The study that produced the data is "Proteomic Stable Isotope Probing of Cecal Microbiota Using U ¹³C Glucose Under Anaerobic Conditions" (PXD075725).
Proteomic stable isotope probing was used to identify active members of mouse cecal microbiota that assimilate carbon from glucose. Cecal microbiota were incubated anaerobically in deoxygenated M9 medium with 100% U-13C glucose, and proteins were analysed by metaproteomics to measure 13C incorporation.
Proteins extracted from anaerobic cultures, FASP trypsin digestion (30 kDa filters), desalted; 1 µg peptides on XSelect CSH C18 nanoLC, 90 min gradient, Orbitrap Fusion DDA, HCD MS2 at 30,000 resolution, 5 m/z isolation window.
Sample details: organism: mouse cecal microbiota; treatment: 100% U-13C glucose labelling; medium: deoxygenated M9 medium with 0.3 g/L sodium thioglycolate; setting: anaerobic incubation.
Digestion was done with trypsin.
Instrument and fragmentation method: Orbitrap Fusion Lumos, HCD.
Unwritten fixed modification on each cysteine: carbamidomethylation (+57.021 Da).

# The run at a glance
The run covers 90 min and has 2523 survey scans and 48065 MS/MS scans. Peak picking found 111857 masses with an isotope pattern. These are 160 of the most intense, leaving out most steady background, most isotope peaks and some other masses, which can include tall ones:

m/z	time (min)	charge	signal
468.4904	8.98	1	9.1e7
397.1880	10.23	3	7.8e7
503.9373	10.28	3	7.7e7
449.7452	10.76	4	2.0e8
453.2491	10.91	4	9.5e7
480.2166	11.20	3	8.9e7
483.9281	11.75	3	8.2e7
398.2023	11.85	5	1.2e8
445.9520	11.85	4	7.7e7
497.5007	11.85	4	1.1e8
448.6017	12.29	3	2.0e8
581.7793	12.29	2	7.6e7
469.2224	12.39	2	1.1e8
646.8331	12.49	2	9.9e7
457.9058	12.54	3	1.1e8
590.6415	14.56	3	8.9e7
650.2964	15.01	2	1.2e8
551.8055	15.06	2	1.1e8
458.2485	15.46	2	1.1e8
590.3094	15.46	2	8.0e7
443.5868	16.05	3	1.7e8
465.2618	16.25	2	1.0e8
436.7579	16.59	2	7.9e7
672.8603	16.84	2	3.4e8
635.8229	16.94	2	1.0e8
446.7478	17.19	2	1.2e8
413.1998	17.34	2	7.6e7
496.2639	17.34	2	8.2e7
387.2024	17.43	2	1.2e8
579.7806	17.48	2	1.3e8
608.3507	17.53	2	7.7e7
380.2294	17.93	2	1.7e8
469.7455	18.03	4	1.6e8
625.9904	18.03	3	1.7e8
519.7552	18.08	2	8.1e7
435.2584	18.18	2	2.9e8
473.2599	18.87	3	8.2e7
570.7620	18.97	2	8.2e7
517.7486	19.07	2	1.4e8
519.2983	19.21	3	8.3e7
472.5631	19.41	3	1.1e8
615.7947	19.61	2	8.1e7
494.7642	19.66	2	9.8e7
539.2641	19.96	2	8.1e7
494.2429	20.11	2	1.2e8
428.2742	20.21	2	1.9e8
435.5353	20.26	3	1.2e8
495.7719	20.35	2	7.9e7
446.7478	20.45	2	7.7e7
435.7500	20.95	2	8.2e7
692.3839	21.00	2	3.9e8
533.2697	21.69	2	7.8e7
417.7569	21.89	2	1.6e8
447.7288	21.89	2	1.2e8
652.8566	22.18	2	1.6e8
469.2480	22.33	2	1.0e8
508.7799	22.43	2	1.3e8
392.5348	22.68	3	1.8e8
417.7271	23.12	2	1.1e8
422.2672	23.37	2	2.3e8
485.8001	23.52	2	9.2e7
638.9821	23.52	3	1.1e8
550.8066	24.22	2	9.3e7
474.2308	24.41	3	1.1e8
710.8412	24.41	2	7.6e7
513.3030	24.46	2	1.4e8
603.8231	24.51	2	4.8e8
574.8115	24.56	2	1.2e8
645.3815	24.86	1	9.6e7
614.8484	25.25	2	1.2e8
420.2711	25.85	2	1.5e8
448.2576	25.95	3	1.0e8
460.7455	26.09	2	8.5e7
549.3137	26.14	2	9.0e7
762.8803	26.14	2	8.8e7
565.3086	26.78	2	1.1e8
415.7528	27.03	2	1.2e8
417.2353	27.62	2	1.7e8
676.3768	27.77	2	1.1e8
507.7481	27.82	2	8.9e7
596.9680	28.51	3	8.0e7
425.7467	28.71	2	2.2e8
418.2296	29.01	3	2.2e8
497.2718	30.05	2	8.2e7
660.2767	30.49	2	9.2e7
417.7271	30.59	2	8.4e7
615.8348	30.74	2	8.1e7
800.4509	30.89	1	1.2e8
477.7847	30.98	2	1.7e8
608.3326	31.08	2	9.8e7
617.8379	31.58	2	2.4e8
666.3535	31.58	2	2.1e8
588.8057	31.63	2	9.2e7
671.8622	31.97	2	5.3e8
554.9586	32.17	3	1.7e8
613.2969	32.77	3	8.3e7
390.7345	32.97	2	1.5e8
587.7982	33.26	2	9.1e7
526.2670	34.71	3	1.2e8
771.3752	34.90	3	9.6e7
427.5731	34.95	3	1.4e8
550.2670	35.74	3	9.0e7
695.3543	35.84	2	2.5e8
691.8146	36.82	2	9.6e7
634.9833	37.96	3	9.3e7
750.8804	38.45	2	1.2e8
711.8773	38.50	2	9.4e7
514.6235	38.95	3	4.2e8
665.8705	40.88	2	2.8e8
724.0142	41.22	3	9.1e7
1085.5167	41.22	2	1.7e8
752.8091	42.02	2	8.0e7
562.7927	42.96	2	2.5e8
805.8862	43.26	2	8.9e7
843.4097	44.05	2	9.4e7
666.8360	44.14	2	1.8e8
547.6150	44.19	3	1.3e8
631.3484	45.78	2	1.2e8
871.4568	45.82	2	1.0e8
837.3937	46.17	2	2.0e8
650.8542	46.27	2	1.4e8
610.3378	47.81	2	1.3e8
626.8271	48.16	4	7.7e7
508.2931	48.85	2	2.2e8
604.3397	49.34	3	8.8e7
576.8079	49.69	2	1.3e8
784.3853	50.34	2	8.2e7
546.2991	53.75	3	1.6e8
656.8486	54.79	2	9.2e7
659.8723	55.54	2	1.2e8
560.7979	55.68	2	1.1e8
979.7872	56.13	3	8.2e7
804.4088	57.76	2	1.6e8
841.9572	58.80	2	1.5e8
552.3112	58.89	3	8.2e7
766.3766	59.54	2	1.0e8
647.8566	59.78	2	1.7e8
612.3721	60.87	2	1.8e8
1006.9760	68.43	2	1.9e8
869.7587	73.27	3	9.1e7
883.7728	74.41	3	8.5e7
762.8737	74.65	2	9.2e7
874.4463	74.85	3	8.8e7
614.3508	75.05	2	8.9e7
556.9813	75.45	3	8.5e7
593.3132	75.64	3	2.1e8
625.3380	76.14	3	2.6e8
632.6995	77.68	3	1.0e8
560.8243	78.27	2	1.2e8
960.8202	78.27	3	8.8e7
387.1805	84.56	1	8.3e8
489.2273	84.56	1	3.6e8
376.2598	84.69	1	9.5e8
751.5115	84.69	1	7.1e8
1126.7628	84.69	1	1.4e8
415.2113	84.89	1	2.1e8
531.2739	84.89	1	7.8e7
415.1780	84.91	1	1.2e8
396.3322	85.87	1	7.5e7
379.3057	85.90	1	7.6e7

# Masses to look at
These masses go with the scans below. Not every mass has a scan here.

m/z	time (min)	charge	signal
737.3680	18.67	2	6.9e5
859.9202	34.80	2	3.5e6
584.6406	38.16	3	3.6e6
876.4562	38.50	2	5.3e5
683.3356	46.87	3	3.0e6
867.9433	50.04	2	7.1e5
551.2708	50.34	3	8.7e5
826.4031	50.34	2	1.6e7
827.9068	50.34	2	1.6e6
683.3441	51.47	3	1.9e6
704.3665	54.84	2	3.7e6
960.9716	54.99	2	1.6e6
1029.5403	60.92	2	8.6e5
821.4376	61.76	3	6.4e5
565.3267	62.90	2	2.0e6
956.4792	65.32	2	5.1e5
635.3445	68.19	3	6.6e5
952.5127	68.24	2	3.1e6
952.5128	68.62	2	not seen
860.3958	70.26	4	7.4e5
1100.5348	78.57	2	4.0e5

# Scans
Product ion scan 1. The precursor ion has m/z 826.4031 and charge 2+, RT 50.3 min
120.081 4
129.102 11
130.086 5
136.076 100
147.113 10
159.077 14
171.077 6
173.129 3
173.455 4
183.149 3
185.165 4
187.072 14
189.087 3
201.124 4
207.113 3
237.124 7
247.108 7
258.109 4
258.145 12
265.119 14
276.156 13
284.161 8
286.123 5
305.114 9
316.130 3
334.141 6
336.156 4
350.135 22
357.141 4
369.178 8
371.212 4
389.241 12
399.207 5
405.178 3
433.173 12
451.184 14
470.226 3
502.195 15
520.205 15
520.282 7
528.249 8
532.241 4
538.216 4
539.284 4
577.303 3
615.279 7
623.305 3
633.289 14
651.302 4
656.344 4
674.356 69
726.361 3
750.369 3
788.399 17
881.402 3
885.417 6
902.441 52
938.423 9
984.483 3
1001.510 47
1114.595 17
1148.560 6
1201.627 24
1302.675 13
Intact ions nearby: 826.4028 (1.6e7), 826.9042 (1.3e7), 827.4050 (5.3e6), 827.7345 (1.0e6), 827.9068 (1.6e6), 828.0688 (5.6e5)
Candidate: DAYTSLVNNPGMIEK - 99%
Matched peaks: {"147.113": "y1", "276.156": "y2", "389.241": "y3", "520.282": "y4", "577.303": "y5", "674.356": "y6", "788.399": "y7", "902.441": "y8", "1001.510": "y9", "1114.595": "y10", "1201.627": "y11", "1302.675": "y12", "187.072": "b2", "350.135": "b3", "451.184": "b4", "538.216": "b5", "651.302": "b6", "750.369": "b7", "129.102": "y1-H2O", "130.086": "y1-NH3", "258.145": "y2-H2O", "656.344": "y6-H2O", "885.417": "y8-NH3", "984.483": "y9-NH3", "433.173": "b4-H2O", "520.205": "b5-H2O", "633.289": "b6-H2O", "159.077": "a2", "623.305": "a6", "171.077": "int(TS-H2O)", "173.129": "int(SL-CO)", "189.087": "int(TS)", "201.124": "int(SL)", "237.124": "int(YT-CO)", "247.108": "int(YT-H2O)", "265.119": "int(YT)", "286.123": "int(PGM)", "336.156": "int(AYT)", "399.207": "int(PGMI)", "528.249": "int(PGMIE)", "136.076": "imm(Y)"}

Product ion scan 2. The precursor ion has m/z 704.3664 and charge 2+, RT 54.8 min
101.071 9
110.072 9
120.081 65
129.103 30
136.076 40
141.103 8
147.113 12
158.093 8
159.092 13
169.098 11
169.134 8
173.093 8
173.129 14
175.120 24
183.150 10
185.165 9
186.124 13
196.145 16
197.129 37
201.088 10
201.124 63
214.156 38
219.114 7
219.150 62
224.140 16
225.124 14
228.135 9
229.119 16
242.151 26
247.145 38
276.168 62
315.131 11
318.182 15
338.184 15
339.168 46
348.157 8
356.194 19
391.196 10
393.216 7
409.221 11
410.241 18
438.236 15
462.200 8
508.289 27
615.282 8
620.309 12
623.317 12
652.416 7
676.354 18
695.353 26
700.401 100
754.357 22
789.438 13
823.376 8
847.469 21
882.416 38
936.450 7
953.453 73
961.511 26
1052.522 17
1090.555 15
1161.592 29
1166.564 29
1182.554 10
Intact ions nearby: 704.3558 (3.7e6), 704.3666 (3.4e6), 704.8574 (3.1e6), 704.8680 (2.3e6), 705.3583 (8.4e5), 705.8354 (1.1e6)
Candidate: VFAENFPIVDTR - 99%
Matched peaks: {"175.120": "y1", "276.168": "y2", "391.196": "y3", "700.401": "y6", "847.469": "y7", "961.511": "y8", "1090.555": "y9", "1161.592": "y10", "247.145": "b2", "318.182": "b3", "158.093": "y1-NH3", "219.150": "a2", "315.131": "int(AEN)", "348.157": "int(FAE)", "462.200": "int(FAEN)", "120.081": "imm(F)"}
Probable co-eluting peptide: QLNVAQMDVFSR (2+), giving b2 242.151, b3 356.194, y3 409.221, y4 508.289, y5 623.317, y6 754.357, y7 882.416, y8 953.453, y9 1052.522, y10 1166.564

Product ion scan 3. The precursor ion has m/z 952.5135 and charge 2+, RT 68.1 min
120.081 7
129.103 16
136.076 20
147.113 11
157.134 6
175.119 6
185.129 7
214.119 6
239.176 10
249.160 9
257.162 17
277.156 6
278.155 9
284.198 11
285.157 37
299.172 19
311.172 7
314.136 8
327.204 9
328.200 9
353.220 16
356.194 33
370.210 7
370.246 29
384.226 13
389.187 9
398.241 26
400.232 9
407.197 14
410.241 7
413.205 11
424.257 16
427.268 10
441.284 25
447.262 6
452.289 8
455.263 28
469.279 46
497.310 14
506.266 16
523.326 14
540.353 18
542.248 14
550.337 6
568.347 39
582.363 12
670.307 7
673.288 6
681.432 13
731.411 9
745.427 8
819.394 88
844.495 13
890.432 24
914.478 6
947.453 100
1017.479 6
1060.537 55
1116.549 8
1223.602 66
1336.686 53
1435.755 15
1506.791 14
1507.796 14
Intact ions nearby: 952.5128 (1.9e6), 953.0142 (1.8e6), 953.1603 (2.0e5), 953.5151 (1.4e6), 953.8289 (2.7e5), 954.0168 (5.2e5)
Candidate: LAGGVAVLYIGAPSEVEMK - 99%
Matched peaks: {"147.113": "y1", "278.155": "y2", "407.197": "y3", "506.266": "y4", "819.394": "y7", "890.432": "y8", "947.453": "y9", "1060.537": "y10", "1223.602": "y11", "1336.686": "y12", "1435.755": "y13", "1506.791": "y14", "185.129": "b2", "299.172": "b4", "398.241": "b5", "469.279": "b6", "568.347": "b7", "681.432": "b8", "844.495": "b9", "129.103": "y1-H2O", "389.187": "y3-H2O", "550.337": "b7-H2O", "157.134": "a2", "370.246": "a5", "441.284": "a6", "540.353": "a7", "214.119": "int(GGV)", "249.160": "int(LY-CO)", "277.156": "int(LY)", "284.198": "int(AVL)", "285.157": "int(AGGV)", "314.136": "int(PSE)", "327.204": "int(GVAV)", "413.205": "int(PSEV)", "447.262": "int(AVLY)", "542.248": "int(PSEVE)", "673.288": "int(PSEVEM)", "136.076": "imm(Y)", "1507.796": "y14 isotope"}

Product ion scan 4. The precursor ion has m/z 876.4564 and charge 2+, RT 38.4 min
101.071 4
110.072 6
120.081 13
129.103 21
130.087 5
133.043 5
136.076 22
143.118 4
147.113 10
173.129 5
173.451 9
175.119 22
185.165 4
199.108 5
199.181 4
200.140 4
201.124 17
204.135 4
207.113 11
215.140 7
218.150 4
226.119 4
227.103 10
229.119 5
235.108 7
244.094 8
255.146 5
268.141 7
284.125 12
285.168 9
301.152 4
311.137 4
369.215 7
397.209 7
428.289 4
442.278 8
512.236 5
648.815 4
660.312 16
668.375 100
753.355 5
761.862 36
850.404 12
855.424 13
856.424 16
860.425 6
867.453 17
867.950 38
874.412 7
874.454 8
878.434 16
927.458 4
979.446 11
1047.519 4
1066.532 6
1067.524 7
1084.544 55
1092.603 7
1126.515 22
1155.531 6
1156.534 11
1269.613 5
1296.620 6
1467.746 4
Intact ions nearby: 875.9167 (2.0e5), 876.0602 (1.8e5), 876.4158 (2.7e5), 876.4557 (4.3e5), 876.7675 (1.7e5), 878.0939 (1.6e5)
Candidate: QRPYDIVPDPEVAPR - 90%
Matched peaks: {"175.119": "y1", "442.278": "y4", "668.375": "y6", "1092.603": "y10", "1467.746": "y13", "285.168": "b2", "660.312": "b5", "1084.544": "b9", "255.146": "y2-NH3", "268.141": "b2-NH3", "1066.532": "b9-H2O", "1067.524": "b9-NH3", "101.071": "a1", "867.453": "precursor-H2O++", "867.950": "precursor-NH3++", "199.108": "int(PE-CO)", "201.124": "int(DI-CO)", "227.103": "int(PE)", "229.119": "int(DI)", "397.209": "int(PEVA)", "136.076": "imm(Y)"}

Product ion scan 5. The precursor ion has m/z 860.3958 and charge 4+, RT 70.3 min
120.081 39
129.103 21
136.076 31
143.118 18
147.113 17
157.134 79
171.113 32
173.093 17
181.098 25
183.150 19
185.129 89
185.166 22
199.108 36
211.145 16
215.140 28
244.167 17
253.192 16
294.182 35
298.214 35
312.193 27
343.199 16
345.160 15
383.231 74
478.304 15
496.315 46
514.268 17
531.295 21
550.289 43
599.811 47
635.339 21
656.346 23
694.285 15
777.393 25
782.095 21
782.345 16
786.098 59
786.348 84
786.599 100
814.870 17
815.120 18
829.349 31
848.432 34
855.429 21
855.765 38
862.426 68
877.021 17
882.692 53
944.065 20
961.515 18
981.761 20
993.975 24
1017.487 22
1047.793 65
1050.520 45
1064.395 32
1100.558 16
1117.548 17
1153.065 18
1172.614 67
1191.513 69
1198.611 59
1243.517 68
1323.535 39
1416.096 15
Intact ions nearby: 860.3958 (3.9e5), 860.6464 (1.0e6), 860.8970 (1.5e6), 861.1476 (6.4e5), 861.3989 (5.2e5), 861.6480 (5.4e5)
Candidate: ALIPTLAICPNCGAWHVYHTVCGECGYYR - 90%
Matched peaks: {"1064.395": "y8", "1243.517": "y20++", "829.349": "y20+++", "1323.535": "y21++", "882.692": "y21+++", "944.065": "y23+++", "981.761": "y24+++", "1047.793": "y26+++", "786.098": "y26++++", "185.129": "b2", "298.214": "b3", "496.315": "b5", "478.304": "b5-H2O", "157.134": "a2", "294.182": "int(IPT-H2O)", "312.193": "int(IPT)", "345.160": "int(AIC)", "383.231": "int(PTLA)", "656.346": "int(PTLAIC)", "136.076": "imm(Y)", "786.348": "y26++++ isotope", "786.599": "y26++++ 2nd isotope"}

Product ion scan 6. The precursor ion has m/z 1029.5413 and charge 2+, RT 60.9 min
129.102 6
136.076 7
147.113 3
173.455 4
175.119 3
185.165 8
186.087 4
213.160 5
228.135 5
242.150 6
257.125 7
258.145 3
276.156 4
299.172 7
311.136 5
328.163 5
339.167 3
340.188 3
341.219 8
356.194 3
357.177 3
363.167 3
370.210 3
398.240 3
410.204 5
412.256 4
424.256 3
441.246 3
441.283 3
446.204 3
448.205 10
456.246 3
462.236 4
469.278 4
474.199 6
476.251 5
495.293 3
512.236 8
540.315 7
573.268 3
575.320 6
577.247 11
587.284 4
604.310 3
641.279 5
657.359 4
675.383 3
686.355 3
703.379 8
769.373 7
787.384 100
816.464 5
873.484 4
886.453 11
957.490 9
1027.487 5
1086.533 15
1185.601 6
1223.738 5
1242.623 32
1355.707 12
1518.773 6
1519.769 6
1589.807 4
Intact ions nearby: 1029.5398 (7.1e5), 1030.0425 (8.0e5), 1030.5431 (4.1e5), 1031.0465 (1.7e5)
Candidate: VLQGAAYLGVEAVPIEGDEK - 99%
Matched peaks: {"147.113": "y1", "276.156": "y2", "448.205": "y4", "577.247": "y5", "787.384": "y7", "886.453": "y8", "957.490": "y9", "1086.533": "y10", "1185.601": "y11", "1242.623": "y12", "1355.707": "y13", "1518.773": "y14", "1589.807": "y15", "213.160": "b2", "341.219": "b3", "398.240": "b4", "469.278": "b5", "540.315": "b6", "703.379": "b7", "816.464": "b8", "873.484": "b9", "129.102": "y1-H2O", "258.145": "y2-H2O", "769.373": "y7-H2O", "686.355": "b7-NH3", "185.165": "a2", "441.283": "a5", "675.383": "a7", "186.087": "int(QG)", "242.150": "int(LQ)", "257.125": "int(QGA)", "299.172": "int(LQG)", "328.163": "int(QGAA)", "340.188": "int(PIE)", "357.177": "int(GVEA)", "363.167": "int(GAAY)", "370.210": "int(LQGA)", "512.236": "int(PIEGD)", "641.279": "int(PIEGDE)", "136.076": "imm(Y)", "1519.769": "y14 isotope"}

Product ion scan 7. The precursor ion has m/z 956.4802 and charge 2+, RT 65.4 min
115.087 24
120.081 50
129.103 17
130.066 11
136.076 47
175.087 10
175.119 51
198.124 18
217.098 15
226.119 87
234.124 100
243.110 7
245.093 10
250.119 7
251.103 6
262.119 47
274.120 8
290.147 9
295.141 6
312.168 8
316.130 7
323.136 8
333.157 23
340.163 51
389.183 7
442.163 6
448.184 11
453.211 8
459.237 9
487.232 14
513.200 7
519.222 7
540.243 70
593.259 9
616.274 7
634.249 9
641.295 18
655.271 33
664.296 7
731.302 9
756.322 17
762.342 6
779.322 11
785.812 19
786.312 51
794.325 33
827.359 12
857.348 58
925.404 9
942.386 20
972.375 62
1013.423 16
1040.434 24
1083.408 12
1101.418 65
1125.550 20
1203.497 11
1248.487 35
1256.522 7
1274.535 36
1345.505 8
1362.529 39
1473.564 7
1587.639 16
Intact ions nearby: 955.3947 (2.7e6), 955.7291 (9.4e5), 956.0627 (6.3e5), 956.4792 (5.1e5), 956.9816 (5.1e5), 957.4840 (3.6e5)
Candidate: YNPEYVIILSGDQICK - 60% / GGFQPSKVCVLREYDR via the M+1 peak - 10%
More than one sequence is compatible with the scan.
Matched peaks (best match): {"129.103": "y1-H2O", "250.119": "a2", "136.076": "imm(Y)"}

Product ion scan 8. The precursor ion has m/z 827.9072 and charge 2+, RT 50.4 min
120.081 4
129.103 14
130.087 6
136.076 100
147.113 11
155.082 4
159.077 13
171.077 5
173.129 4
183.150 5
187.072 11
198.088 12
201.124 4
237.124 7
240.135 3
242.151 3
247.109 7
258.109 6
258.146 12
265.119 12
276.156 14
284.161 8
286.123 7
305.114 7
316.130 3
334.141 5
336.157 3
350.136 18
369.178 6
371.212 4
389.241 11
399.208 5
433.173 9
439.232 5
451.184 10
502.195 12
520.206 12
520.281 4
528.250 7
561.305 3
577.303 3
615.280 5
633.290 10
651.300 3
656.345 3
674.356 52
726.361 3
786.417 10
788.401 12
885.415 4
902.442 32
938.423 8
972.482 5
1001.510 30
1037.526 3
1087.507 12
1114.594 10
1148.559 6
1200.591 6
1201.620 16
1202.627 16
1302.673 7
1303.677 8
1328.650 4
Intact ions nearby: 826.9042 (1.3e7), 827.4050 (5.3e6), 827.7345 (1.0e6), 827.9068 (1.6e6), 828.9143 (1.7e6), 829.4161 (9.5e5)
Candidate: DAYTSLVNNPGMIEK via the M+3 peak - 99%
Matched peaks: {"147.113": "y1", "276.156": "y2", "389.241": "y3", "520.281": "y4", "577.303": "y5", "674.356": "y6", "788.401": "y7", "902.442": "y8", "1001.510": "y9", "1114.594": "y10", "1201.620": "y11", "1302.673": "y12", "187.072": "b2", "350.136": "b3", "451.184": "b4", "651.300": "b6", "129.103": "y1-H2O", "130.087": "y1-NH3", "258.146": "y2-H2O", "656.345": "y6-H2O", "885.415": "y8-NH3", "433.173": "b4-H2O", "520.206": "b5-H2O", "633.290": "b6-H2O", "159.077": "a2", "155.082": "int(PG)", "173.129": "int(SL-CO)", "201.124": "int(SL)", "237.124": "int(YT-CO)", "247.109": "int(YT-H2O)", "265.119": "int(YT)", "286.123": "int(PGM)", "336.157": "int(AYT)", "399.208": "int(PGMI)", "528.250": "int(PGMIE)", "136.076": "imm(Y)", "1202.627": "y11 isotope", "1303.677": "y12 isotope"}

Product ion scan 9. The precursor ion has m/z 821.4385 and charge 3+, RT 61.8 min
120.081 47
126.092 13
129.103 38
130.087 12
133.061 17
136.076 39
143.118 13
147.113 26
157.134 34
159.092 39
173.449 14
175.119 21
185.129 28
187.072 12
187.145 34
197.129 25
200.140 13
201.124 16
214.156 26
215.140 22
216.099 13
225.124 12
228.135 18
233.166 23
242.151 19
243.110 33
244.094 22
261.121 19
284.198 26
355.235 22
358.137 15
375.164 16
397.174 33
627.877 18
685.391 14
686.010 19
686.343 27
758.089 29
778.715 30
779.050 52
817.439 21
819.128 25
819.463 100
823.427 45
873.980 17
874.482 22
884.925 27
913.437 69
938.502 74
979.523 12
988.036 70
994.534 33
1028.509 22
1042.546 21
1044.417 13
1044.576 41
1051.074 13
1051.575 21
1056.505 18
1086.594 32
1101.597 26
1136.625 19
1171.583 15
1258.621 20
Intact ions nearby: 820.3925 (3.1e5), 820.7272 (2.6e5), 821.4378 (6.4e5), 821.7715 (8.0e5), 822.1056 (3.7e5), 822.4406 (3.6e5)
Candidate: TILQAIHEESVRQQIEVLNQN - 90%
Matched peaks: {"133.061": "y1", "261.121": "y2", "375.164": "y3", "215.140": "b2", "817.439": "b14++", "873.980": "b15++", "938.502": "b16++", "988.036": "b17++", "1044.576": "b18++", "1101.597": "b19++", "243.110": "y2-H2O", "244.094": "y2-NH3", "358.137": "y3-NH3", "197.129": "b2-H2O", "979.523": "b17-NH3++", "187.145": "a2", "355.235": "int(ILQ)", "874.482": "b15++ isotope"}

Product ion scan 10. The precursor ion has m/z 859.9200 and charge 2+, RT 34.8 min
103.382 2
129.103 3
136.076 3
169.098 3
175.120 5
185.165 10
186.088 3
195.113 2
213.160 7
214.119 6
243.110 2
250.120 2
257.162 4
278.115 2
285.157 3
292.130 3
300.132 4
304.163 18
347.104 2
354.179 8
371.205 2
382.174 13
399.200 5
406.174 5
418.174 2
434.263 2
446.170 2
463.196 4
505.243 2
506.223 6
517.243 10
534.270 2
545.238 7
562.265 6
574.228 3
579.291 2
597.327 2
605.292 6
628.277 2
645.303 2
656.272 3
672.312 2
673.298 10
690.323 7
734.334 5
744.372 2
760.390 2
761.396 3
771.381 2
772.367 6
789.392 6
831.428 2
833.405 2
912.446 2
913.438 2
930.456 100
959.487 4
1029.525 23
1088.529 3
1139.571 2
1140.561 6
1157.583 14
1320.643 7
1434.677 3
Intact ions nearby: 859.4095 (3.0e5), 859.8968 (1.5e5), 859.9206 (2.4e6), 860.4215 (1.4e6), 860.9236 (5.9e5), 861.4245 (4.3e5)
Candidate: VGGANYQVPVEVSDER - 99%
Matched peaks: {"175.120": "y1", "304.163": "y2", "506.223": "y4", "605.292": "y5", "734.334": "y6", "833.405": "y7", "930.456": "y8", "1029.525": "y9", "1157.583": "y10", "579.291": "y10++", "1320.643": "y11", "214.119": "b3", "285.157": "b4", "399.200": "b5", "562.265": "b6", "690.323": "b7", "789.392": "b8", "912.446": "y8-H2O", "913.438": "y8-NH3", "1139.571": "y10-H2O", "1140.561": "y10-NH3", "382.174": "b5-NH3", "545.238": "b6-NH3", "672.312": "b7-H2O", "673.298": "b7-NH3", "771.381": "b8-H2O", "772.367": "b8-NH3", "129.103": "a2", "257.162": "a4", "371.205": "a5", "534.270": "a6", "761.396": "a8", "186.088": "int(AN)", "243.110": "int(GAN)", "250.120": "int(NY-CO)", "278.115": "int(NY)", "292.130": "int(YQ)", "300.132": "int(GGAN)", "406.174": "int(NYQ)", "505.243": "int(NYQV)", "136.076": "imm(Y)"}
Probable co-eluting peptide: IVADCAEGAAYYTSVK (2+), giving b2 213.160, y4 434.263, y5 597.327, y6 760.390, y7 831.428, y9 959.487, y10 1088.529

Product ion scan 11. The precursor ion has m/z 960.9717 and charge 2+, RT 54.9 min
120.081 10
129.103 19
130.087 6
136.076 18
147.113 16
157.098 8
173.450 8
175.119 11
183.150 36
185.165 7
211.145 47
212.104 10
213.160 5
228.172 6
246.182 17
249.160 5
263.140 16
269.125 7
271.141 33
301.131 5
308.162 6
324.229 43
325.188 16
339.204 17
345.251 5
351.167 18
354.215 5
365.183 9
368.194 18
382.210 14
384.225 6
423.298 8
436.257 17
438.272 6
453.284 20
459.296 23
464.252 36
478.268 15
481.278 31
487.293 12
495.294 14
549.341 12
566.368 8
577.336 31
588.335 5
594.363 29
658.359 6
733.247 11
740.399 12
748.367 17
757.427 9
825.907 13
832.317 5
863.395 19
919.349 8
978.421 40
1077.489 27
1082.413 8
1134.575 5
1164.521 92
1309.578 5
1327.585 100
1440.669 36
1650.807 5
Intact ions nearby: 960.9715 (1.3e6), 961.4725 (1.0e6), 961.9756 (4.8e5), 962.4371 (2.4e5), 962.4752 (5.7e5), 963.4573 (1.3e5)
Candidate: VGNPLLYSVDDCENVVK - 99%
Matched peaks: {"147.113": "y1", "246.182": "y2", "345.251": "y3", "459.296": "y4", "588.335": "y5", "748.367": "y6", "863.395": "y7", "978.421": "y8", "1077.489": "y9", "1164.521": "y10", "1327.585": "y11", "1440.669": "y12", "1650.807": "y14", "825.907": "y14++", "157.098": "b2", "271.141": "b3", "368.194": "b4", "481.278": "b5", "594.363": "b6", "757.427": "b7", "130.087": "y1-NH3", "228.172": "y2-H2O", "1309.578": "y11-H2O", "351.167": "b4-NH3", "464.252": "b5-NH3", "577.336": "b6-NH3", "740.399": "b7-NH3", "129.103": "a2", "453.284": "a5", "566.368": "a6", "183.150": "int(PL-CO)", "211.145": "int(PL)", "212.104": "int(NP)", "269.125": "int(GNP)", "324.229": "int(PLL)", "325.188": "int(NPL)", "382.210": "int(GNPL)", "438.272": "int(NPLL)", "487.293": "int(PLLY)", "136.076": "imm(Y)"}

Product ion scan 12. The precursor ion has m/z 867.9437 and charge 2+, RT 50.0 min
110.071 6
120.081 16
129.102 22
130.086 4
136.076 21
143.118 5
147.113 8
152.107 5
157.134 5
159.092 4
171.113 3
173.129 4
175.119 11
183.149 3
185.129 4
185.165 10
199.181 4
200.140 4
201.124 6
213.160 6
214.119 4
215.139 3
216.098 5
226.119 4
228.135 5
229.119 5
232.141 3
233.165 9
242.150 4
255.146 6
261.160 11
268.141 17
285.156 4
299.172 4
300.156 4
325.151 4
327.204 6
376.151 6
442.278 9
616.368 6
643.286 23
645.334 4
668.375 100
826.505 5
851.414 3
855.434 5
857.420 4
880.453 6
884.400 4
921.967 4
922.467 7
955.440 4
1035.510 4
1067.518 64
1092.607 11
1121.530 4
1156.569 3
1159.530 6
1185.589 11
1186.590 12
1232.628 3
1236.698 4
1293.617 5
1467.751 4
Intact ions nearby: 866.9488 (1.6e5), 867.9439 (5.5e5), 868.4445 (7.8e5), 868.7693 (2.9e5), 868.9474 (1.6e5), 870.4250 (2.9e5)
Compared with scan 4, the neutral mass is about 17.03 Da lighter. Shared peaks include scan 4's y1, y4, y6, y10 and y13. Moved by the same mass: scan 4's b2 to 268.141, b5 to 643.286, b9 to 1067.518.
Candidate: [Gln->pyro-Glu]-QRPYDIVPDPEVAPR - 90%
Matched peaks: {"175.119": "y1", "442.278": "y4", "668.375": "y6", "880.453": "y8", "1092.607": "y10", "1467.751": "y13", "268.141": "b2", "643.286": "b5", "855.434": "b7", "1067.518": "b9", "1293.617": "b11", "255.146": "y2-NH3", "143.118": "int(VA-CO)", "171.113": "int(VA)", "185.165": "int(IV-CO)", "201.124": "int(DI-CO)", "213.160": "int(IV)", "229.119": "int(DI)", "300.156": "int(EVA)", "376.151": "int(PYD)", "136.076": "imm(Y)"}

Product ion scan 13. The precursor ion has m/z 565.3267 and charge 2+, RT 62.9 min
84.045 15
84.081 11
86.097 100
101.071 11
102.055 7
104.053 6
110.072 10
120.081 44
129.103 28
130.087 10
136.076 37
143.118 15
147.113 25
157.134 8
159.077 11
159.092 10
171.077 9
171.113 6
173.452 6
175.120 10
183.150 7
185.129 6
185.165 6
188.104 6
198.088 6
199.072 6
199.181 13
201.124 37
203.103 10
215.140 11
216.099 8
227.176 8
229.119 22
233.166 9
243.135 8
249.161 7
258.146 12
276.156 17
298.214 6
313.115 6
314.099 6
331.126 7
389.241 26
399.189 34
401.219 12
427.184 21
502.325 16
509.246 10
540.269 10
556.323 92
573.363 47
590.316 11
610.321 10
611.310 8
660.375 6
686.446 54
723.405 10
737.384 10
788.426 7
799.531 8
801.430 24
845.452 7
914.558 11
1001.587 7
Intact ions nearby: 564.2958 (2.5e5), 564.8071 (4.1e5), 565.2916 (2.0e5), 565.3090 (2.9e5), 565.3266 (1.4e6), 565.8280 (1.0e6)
Candidate: QSDILAIIKD[Methyl] - 75% / QSDILAIIK[Methyl]D - 10%
These differ only in where the modification sits.
Matched peaks (best match): {"276.156": "y2", "389.241": "y3", "502.325": "y4", "573.363": "y5", "686.446": "y6", "799.531": "y7", "914.558": "y8", "1001.587": "y9", "216.099": "b2", "331.126": "b3", "258.146": "y2-H2O", "198.088": "b2-H2O", "199.072": "b2-NH3", "313.115": "b3-H2O", "314.099": "b3-NH3", "427.184": "b4-NH3", "540.269": "b5-NH3", "610.321": "b6-H2O", "611.310": "b6-NH3", "723.405": "b7-H2O", "101.071": "a1", "188.104": "a2", "556.323": "precursor-H2O++", "157.134": "int(LA-CO)", "185.129": "int(LA)", "199.181": "int(IL-CO)", "201.124": "int(DI-CO)", "227.176": "int(IL)", "229.119": "int(DI)", "298.214": "int(ILA)", "84.045": "imm(Q-NH3)", "84.081": "imm(K-NH3)", "86.097": "imm(L/I)"}

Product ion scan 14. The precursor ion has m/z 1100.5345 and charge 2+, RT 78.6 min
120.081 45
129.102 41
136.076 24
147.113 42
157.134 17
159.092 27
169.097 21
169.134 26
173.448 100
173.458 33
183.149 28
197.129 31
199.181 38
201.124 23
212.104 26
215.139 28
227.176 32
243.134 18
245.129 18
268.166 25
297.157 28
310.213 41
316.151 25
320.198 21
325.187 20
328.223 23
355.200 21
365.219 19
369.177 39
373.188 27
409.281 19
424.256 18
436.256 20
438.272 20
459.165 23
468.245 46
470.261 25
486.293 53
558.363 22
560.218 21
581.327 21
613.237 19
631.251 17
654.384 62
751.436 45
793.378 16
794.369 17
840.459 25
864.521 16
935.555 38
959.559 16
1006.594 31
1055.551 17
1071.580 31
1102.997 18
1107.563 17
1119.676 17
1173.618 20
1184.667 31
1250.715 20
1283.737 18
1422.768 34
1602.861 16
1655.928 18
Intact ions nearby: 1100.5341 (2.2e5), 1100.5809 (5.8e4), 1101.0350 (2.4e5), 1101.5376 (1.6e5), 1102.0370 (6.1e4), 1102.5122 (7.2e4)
Candidate: TGCGTTAEGDMLAALGLIYGTK - 90%
Matched peaks: {"147.113": "y1", "468.245": "y4", "581.327": "y5", "751.436": "y7", "864.521": "y8", "935.555": "y9", "1006.594": "y10", "1119.676": "y11", "1250.715": "y12", "1422.768": "y14", "129.102": "y1-H2O", "459.165": "b5-H2O", "560.218": "b6-H2O", "631.251": "b7-H2O", "136.076": "imm(Y)"}

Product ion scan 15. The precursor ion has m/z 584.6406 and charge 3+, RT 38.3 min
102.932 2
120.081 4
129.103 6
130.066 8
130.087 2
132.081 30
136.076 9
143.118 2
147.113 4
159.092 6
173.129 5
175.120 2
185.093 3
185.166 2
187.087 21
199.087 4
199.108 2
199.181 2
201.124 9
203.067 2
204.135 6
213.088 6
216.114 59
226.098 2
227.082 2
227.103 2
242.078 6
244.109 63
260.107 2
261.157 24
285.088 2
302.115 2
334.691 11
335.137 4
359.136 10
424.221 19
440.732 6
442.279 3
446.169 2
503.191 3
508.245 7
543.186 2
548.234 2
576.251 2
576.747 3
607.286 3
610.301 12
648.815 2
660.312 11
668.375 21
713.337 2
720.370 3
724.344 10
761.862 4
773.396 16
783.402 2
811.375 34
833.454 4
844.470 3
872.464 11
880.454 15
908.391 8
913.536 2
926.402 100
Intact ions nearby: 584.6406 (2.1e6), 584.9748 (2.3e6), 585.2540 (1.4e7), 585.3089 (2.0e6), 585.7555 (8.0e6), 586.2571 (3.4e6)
The same neutral mass as scan 4, at another charge and at about the same time. Recurring here: scan 4's b5, y1, y4 and y6.
Candidate: QRPYDIVPDPEVAPR - 99%
Matched peaks: {"175.120": "y1", "442.279": "y4", "668.375": "y6", "334.691": "y6++", "783.402": "y7", "880.454": "y8", "440.732": "y8++", "660.312": "b5", "773.396": "b6", "872.464": "b7", "844.470": "a7", "136.076": "imm(Y)"}
Probable co-eluting peptide: GWDSNWYGGK (2+), giving y1 147.113, y2 204.135, b2 244.109, y3 261.157, b3 359.136, y4 424.221, b4 446.169, y5 610.301, y6 724.344, y7 811.375, y8 926.402

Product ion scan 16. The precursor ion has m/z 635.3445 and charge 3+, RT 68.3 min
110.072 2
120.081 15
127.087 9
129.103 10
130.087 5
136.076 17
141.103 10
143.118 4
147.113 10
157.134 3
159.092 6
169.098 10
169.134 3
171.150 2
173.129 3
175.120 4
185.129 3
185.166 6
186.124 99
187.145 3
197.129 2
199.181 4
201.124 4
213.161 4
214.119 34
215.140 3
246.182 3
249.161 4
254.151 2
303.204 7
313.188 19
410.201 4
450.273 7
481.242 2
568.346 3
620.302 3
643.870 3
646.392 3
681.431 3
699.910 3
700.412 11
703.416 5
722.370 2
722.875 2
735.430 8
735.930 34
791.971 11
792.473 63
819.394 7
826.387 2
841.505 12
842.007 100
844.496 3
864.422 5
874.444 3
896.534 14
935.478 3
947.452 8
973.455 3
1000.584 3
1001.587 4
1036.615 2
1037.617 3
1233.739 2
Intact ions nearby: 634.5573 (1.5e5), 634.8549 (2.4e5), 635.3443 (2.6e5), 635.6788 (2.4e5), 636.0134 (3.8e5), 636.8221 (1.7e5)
Same neutral mass as scan 3, at another charge and at about the same time. The peaks in common include that scan's b2, b7, b8, b9, y1, y7 and y9.
Candidate: LAGGVAVLYIGAPSEVEMK - 90%
Matched peaks: {"147.113": "y1", "819.394": "y7", "410.201": "y7++", "947.452": "y9", "185.129": "b2", "568.346": "b7", "681.431": "b8", "844.496": "b9", "129.103": "y1-H2O", "130.087": "y1-NH3", "157.134": "a2", "136.076": "imm(Y)"}

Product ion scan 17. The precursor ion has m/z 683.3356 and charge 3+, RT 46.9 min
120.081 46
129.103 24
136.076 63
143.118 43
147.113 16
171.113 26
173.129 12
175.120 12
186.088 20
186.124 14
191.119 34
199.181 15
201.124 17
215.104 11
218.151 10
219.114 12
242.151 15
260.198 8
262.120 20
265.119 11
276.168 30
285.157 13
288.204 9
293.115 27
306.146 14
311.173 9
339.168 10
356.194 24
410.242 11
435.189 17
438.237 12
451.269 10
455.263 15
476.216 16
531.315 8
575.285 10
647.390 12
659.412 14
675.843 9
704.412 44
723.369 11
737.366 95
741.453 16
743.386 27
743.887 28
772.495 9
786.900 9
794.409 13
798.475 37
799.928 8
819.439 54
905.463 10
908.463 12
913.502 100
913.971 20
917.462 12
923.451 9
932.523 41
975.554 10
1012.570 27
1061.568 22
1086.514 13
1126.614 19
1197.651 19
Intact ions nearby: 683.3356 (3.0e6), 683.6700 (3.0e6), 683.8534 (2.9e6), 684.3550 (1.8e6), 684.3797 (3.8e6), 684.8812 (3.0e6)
Candidate: VDFNVPLDENGKITDDTR - 90%
Matched peaks: {"175.120": "y1", "276.168": "y2", "737.366": "y13++", "786.900": "y14++", "917.462": "y16++", "215.104": "b2", "476.216": "b4", "575.285": "b5", "120.081": "imm(F)"}
Probable co-eluting peptide: AAYELDGPVYIR (2+), giving y2 288.204, b3 306.146, b4 435.189, y3 451.269, y5 647.390, y6 704.412, y7 819.439, y8 932.523, y9 1061.568

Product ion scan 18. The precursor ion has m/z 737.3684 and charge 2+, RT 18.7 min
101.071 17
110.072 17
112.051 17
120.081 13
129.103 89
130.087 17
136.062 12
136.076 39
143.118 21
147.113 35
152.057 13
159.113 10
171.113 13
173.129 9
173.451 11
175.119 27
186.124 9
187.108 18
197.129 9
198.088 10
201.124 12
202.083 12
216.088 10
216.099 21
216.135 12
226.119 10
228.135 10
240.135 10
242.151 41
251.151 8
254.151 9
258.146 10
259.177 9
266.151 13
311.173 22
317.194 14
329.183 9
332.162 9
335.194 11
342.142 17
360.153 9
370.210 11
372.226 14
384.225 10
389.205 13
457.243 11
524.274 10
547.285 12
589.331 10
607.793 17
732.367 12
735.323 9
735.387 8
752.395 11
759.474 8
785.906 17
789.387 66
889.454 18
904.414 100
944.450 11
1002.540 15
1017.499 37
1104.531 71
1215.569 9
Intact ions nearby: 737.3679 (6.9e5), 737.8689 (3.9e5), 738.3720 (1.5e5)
Candidate: AGIQSIDGGQTEAAR - 99%
Matched peaks: {"175.119": "y1", "317.194": "y3", "547.285": "y5", "732.367": "y7", "789.387": "y8", "904.414": "y9", "1017.499": "y10", "1104.531": "y11", "242.151": "b3", "370.210": "b4", "457.243": "b5", "1215.569": "y12-NH3", "607.793": "y12-H2O++", "101.071": "a2", "311.173": "int(IQS-H2O)", "329.183": "int(IQS)"}

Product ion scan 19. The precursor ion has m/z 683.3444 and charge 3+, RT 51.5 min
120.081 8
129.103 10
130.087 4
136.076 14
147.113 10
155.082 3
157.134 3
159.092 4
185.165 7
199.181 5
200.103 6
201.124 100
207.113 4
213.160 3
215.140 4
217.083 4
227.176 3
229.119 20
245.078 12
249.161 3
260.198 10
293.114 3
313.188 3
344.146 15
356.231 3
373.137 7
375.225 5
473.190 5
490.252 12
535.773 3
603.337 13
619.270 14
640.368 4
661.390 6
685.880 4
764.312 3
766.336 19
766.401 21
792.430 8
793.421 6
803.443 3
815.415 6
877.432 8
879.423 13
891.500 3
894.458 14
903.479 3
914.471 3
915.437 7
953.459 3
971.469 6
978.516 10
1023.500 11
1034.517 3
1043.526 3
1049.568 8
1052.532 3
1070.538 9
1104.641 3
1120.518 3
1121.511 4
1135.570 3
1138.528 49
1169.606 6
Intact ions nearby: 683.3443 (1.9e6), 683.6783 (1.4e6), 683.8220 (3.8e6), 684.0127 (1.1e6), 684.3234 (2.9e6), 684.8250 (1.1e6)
Candidate: EETTGKPDLVVIFGNEDGK - 90%
Matched peaks: {"147.113": "y1", "619.270": "y6", "766.336": "y7", "879.423": "y8", "971.469": "b9", "1070.538": "b10", "535.773": "b10++", "1169.606": "b11", "129.103": "y1-H2O", "130.087": "y1-NH3", "953.459": "b9-H2O", "1052.532": "b10-H2O", "120.081": "imm(F)"}
Probable co-eluting peptide: DIDEQYLDDIK (2+), giving b2 229.119, y2 260.198, b3 344.146, y3 375.225, b4 473.190, y4 490.252, y5 603.337, b6 764.312, y6 766.401, y7 894.458, y8 1023.500, y9 1138.528

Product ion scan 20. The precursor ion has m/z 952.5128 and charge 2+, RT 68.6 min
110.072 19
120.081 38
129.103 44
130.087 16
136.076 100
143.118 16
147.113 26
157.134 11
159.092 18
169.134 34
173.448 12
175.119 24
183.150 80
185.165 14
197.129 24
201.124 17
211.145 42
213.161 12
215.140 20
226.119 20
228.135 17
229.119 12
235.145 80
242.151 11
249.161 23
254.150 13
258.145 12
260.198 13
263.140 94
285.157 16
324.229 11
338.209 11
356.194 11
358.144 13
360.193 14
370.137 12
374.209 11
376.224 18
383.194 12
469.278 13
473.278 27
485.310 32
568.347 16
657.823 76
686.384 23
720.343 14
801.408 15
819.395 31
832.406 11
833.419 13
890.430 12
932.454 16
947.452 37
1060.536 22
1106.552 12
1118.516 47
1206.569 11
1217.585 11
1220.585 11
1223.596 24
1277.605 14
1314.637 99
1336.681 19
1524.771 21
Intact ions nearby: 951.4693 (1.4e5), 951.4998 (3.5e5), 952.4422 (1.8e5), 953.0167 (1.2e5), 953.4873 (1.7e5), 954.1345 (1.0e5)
Same neutral mass as scan 16, at another charge and at about the same time. Recurring here: scan 16's b7, y1, y7 and y9.
Candidate: LAGGVAVLYIGAPSEVEMK - 99%
Matched peaks: {"147.113": "y1", "819.395": "y7", "890.430": "y8", "947.452": "y9", "1060.536": "y10", "1223.596": "y11", "1336.681": "y12", "242.151": "b3", "469.278": "b6", "568.347": "b7", "129.103": "y1-H2O", "130.087": "y1-NH3", "1206.569": "y11-NH3", "157.134": "a2", "226.119": "int(GAP)", "228.135": "int(GVA)", "285.157": "int(AGGV)", "376.224": "int(VLY)", "136.076": "imm(Y)"}

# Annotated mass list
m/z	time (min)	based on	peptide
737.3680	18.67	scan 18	AGIQSIDGGQTEAAR
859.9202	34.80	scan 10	VGGANYQVPVEVSDER
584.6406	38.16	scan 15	QRPYDIVPDPEVAPR
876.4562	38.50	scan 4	QRPYDIVPDPEVAPR
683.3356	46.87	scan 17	VDFNVPLDENGKITDDTR
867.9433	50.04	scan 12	[Gln->pyro-Glu]-QRPYDIVPDPEVAPR
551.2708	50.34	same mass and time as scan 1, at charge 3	DAYTSLVNNPGMIEK
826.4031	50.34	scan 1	DAYTSLVNNPGMIEK
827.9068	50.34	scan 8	DAYTSLVNNPGMIEK via the M+3 peak
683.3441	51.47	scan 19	EETTGKPDLVVIFGNEDGK
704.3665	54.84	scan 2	VFAENFPIVDTR
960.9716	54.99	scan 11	VGNPLLYSVDDCENVVK
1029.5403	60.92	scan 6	VLQGAAYLGVEAVPIEGDEK
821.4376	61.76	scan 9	TILQAIHEESVRQQIEVLNQN
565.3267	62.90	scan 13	QSDILAIIKD[Methyl] (site uncertain)
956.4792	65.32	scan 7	YNPEYVIILSGDQICK (uncertain)
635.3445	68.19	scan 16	LAGGVAVLYIGAPSEVEMK
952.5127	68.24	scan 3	LAGGVAVLYIGAPSEVEMK
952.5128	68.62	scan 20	LAGGVAVLYIGAPSEVEMK
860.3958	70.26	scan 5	ALIPTLAICPNCGAWHVYHTVCGECGYYR
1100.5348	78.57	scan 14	TGCGTTAEGDMLAALGLIYGTK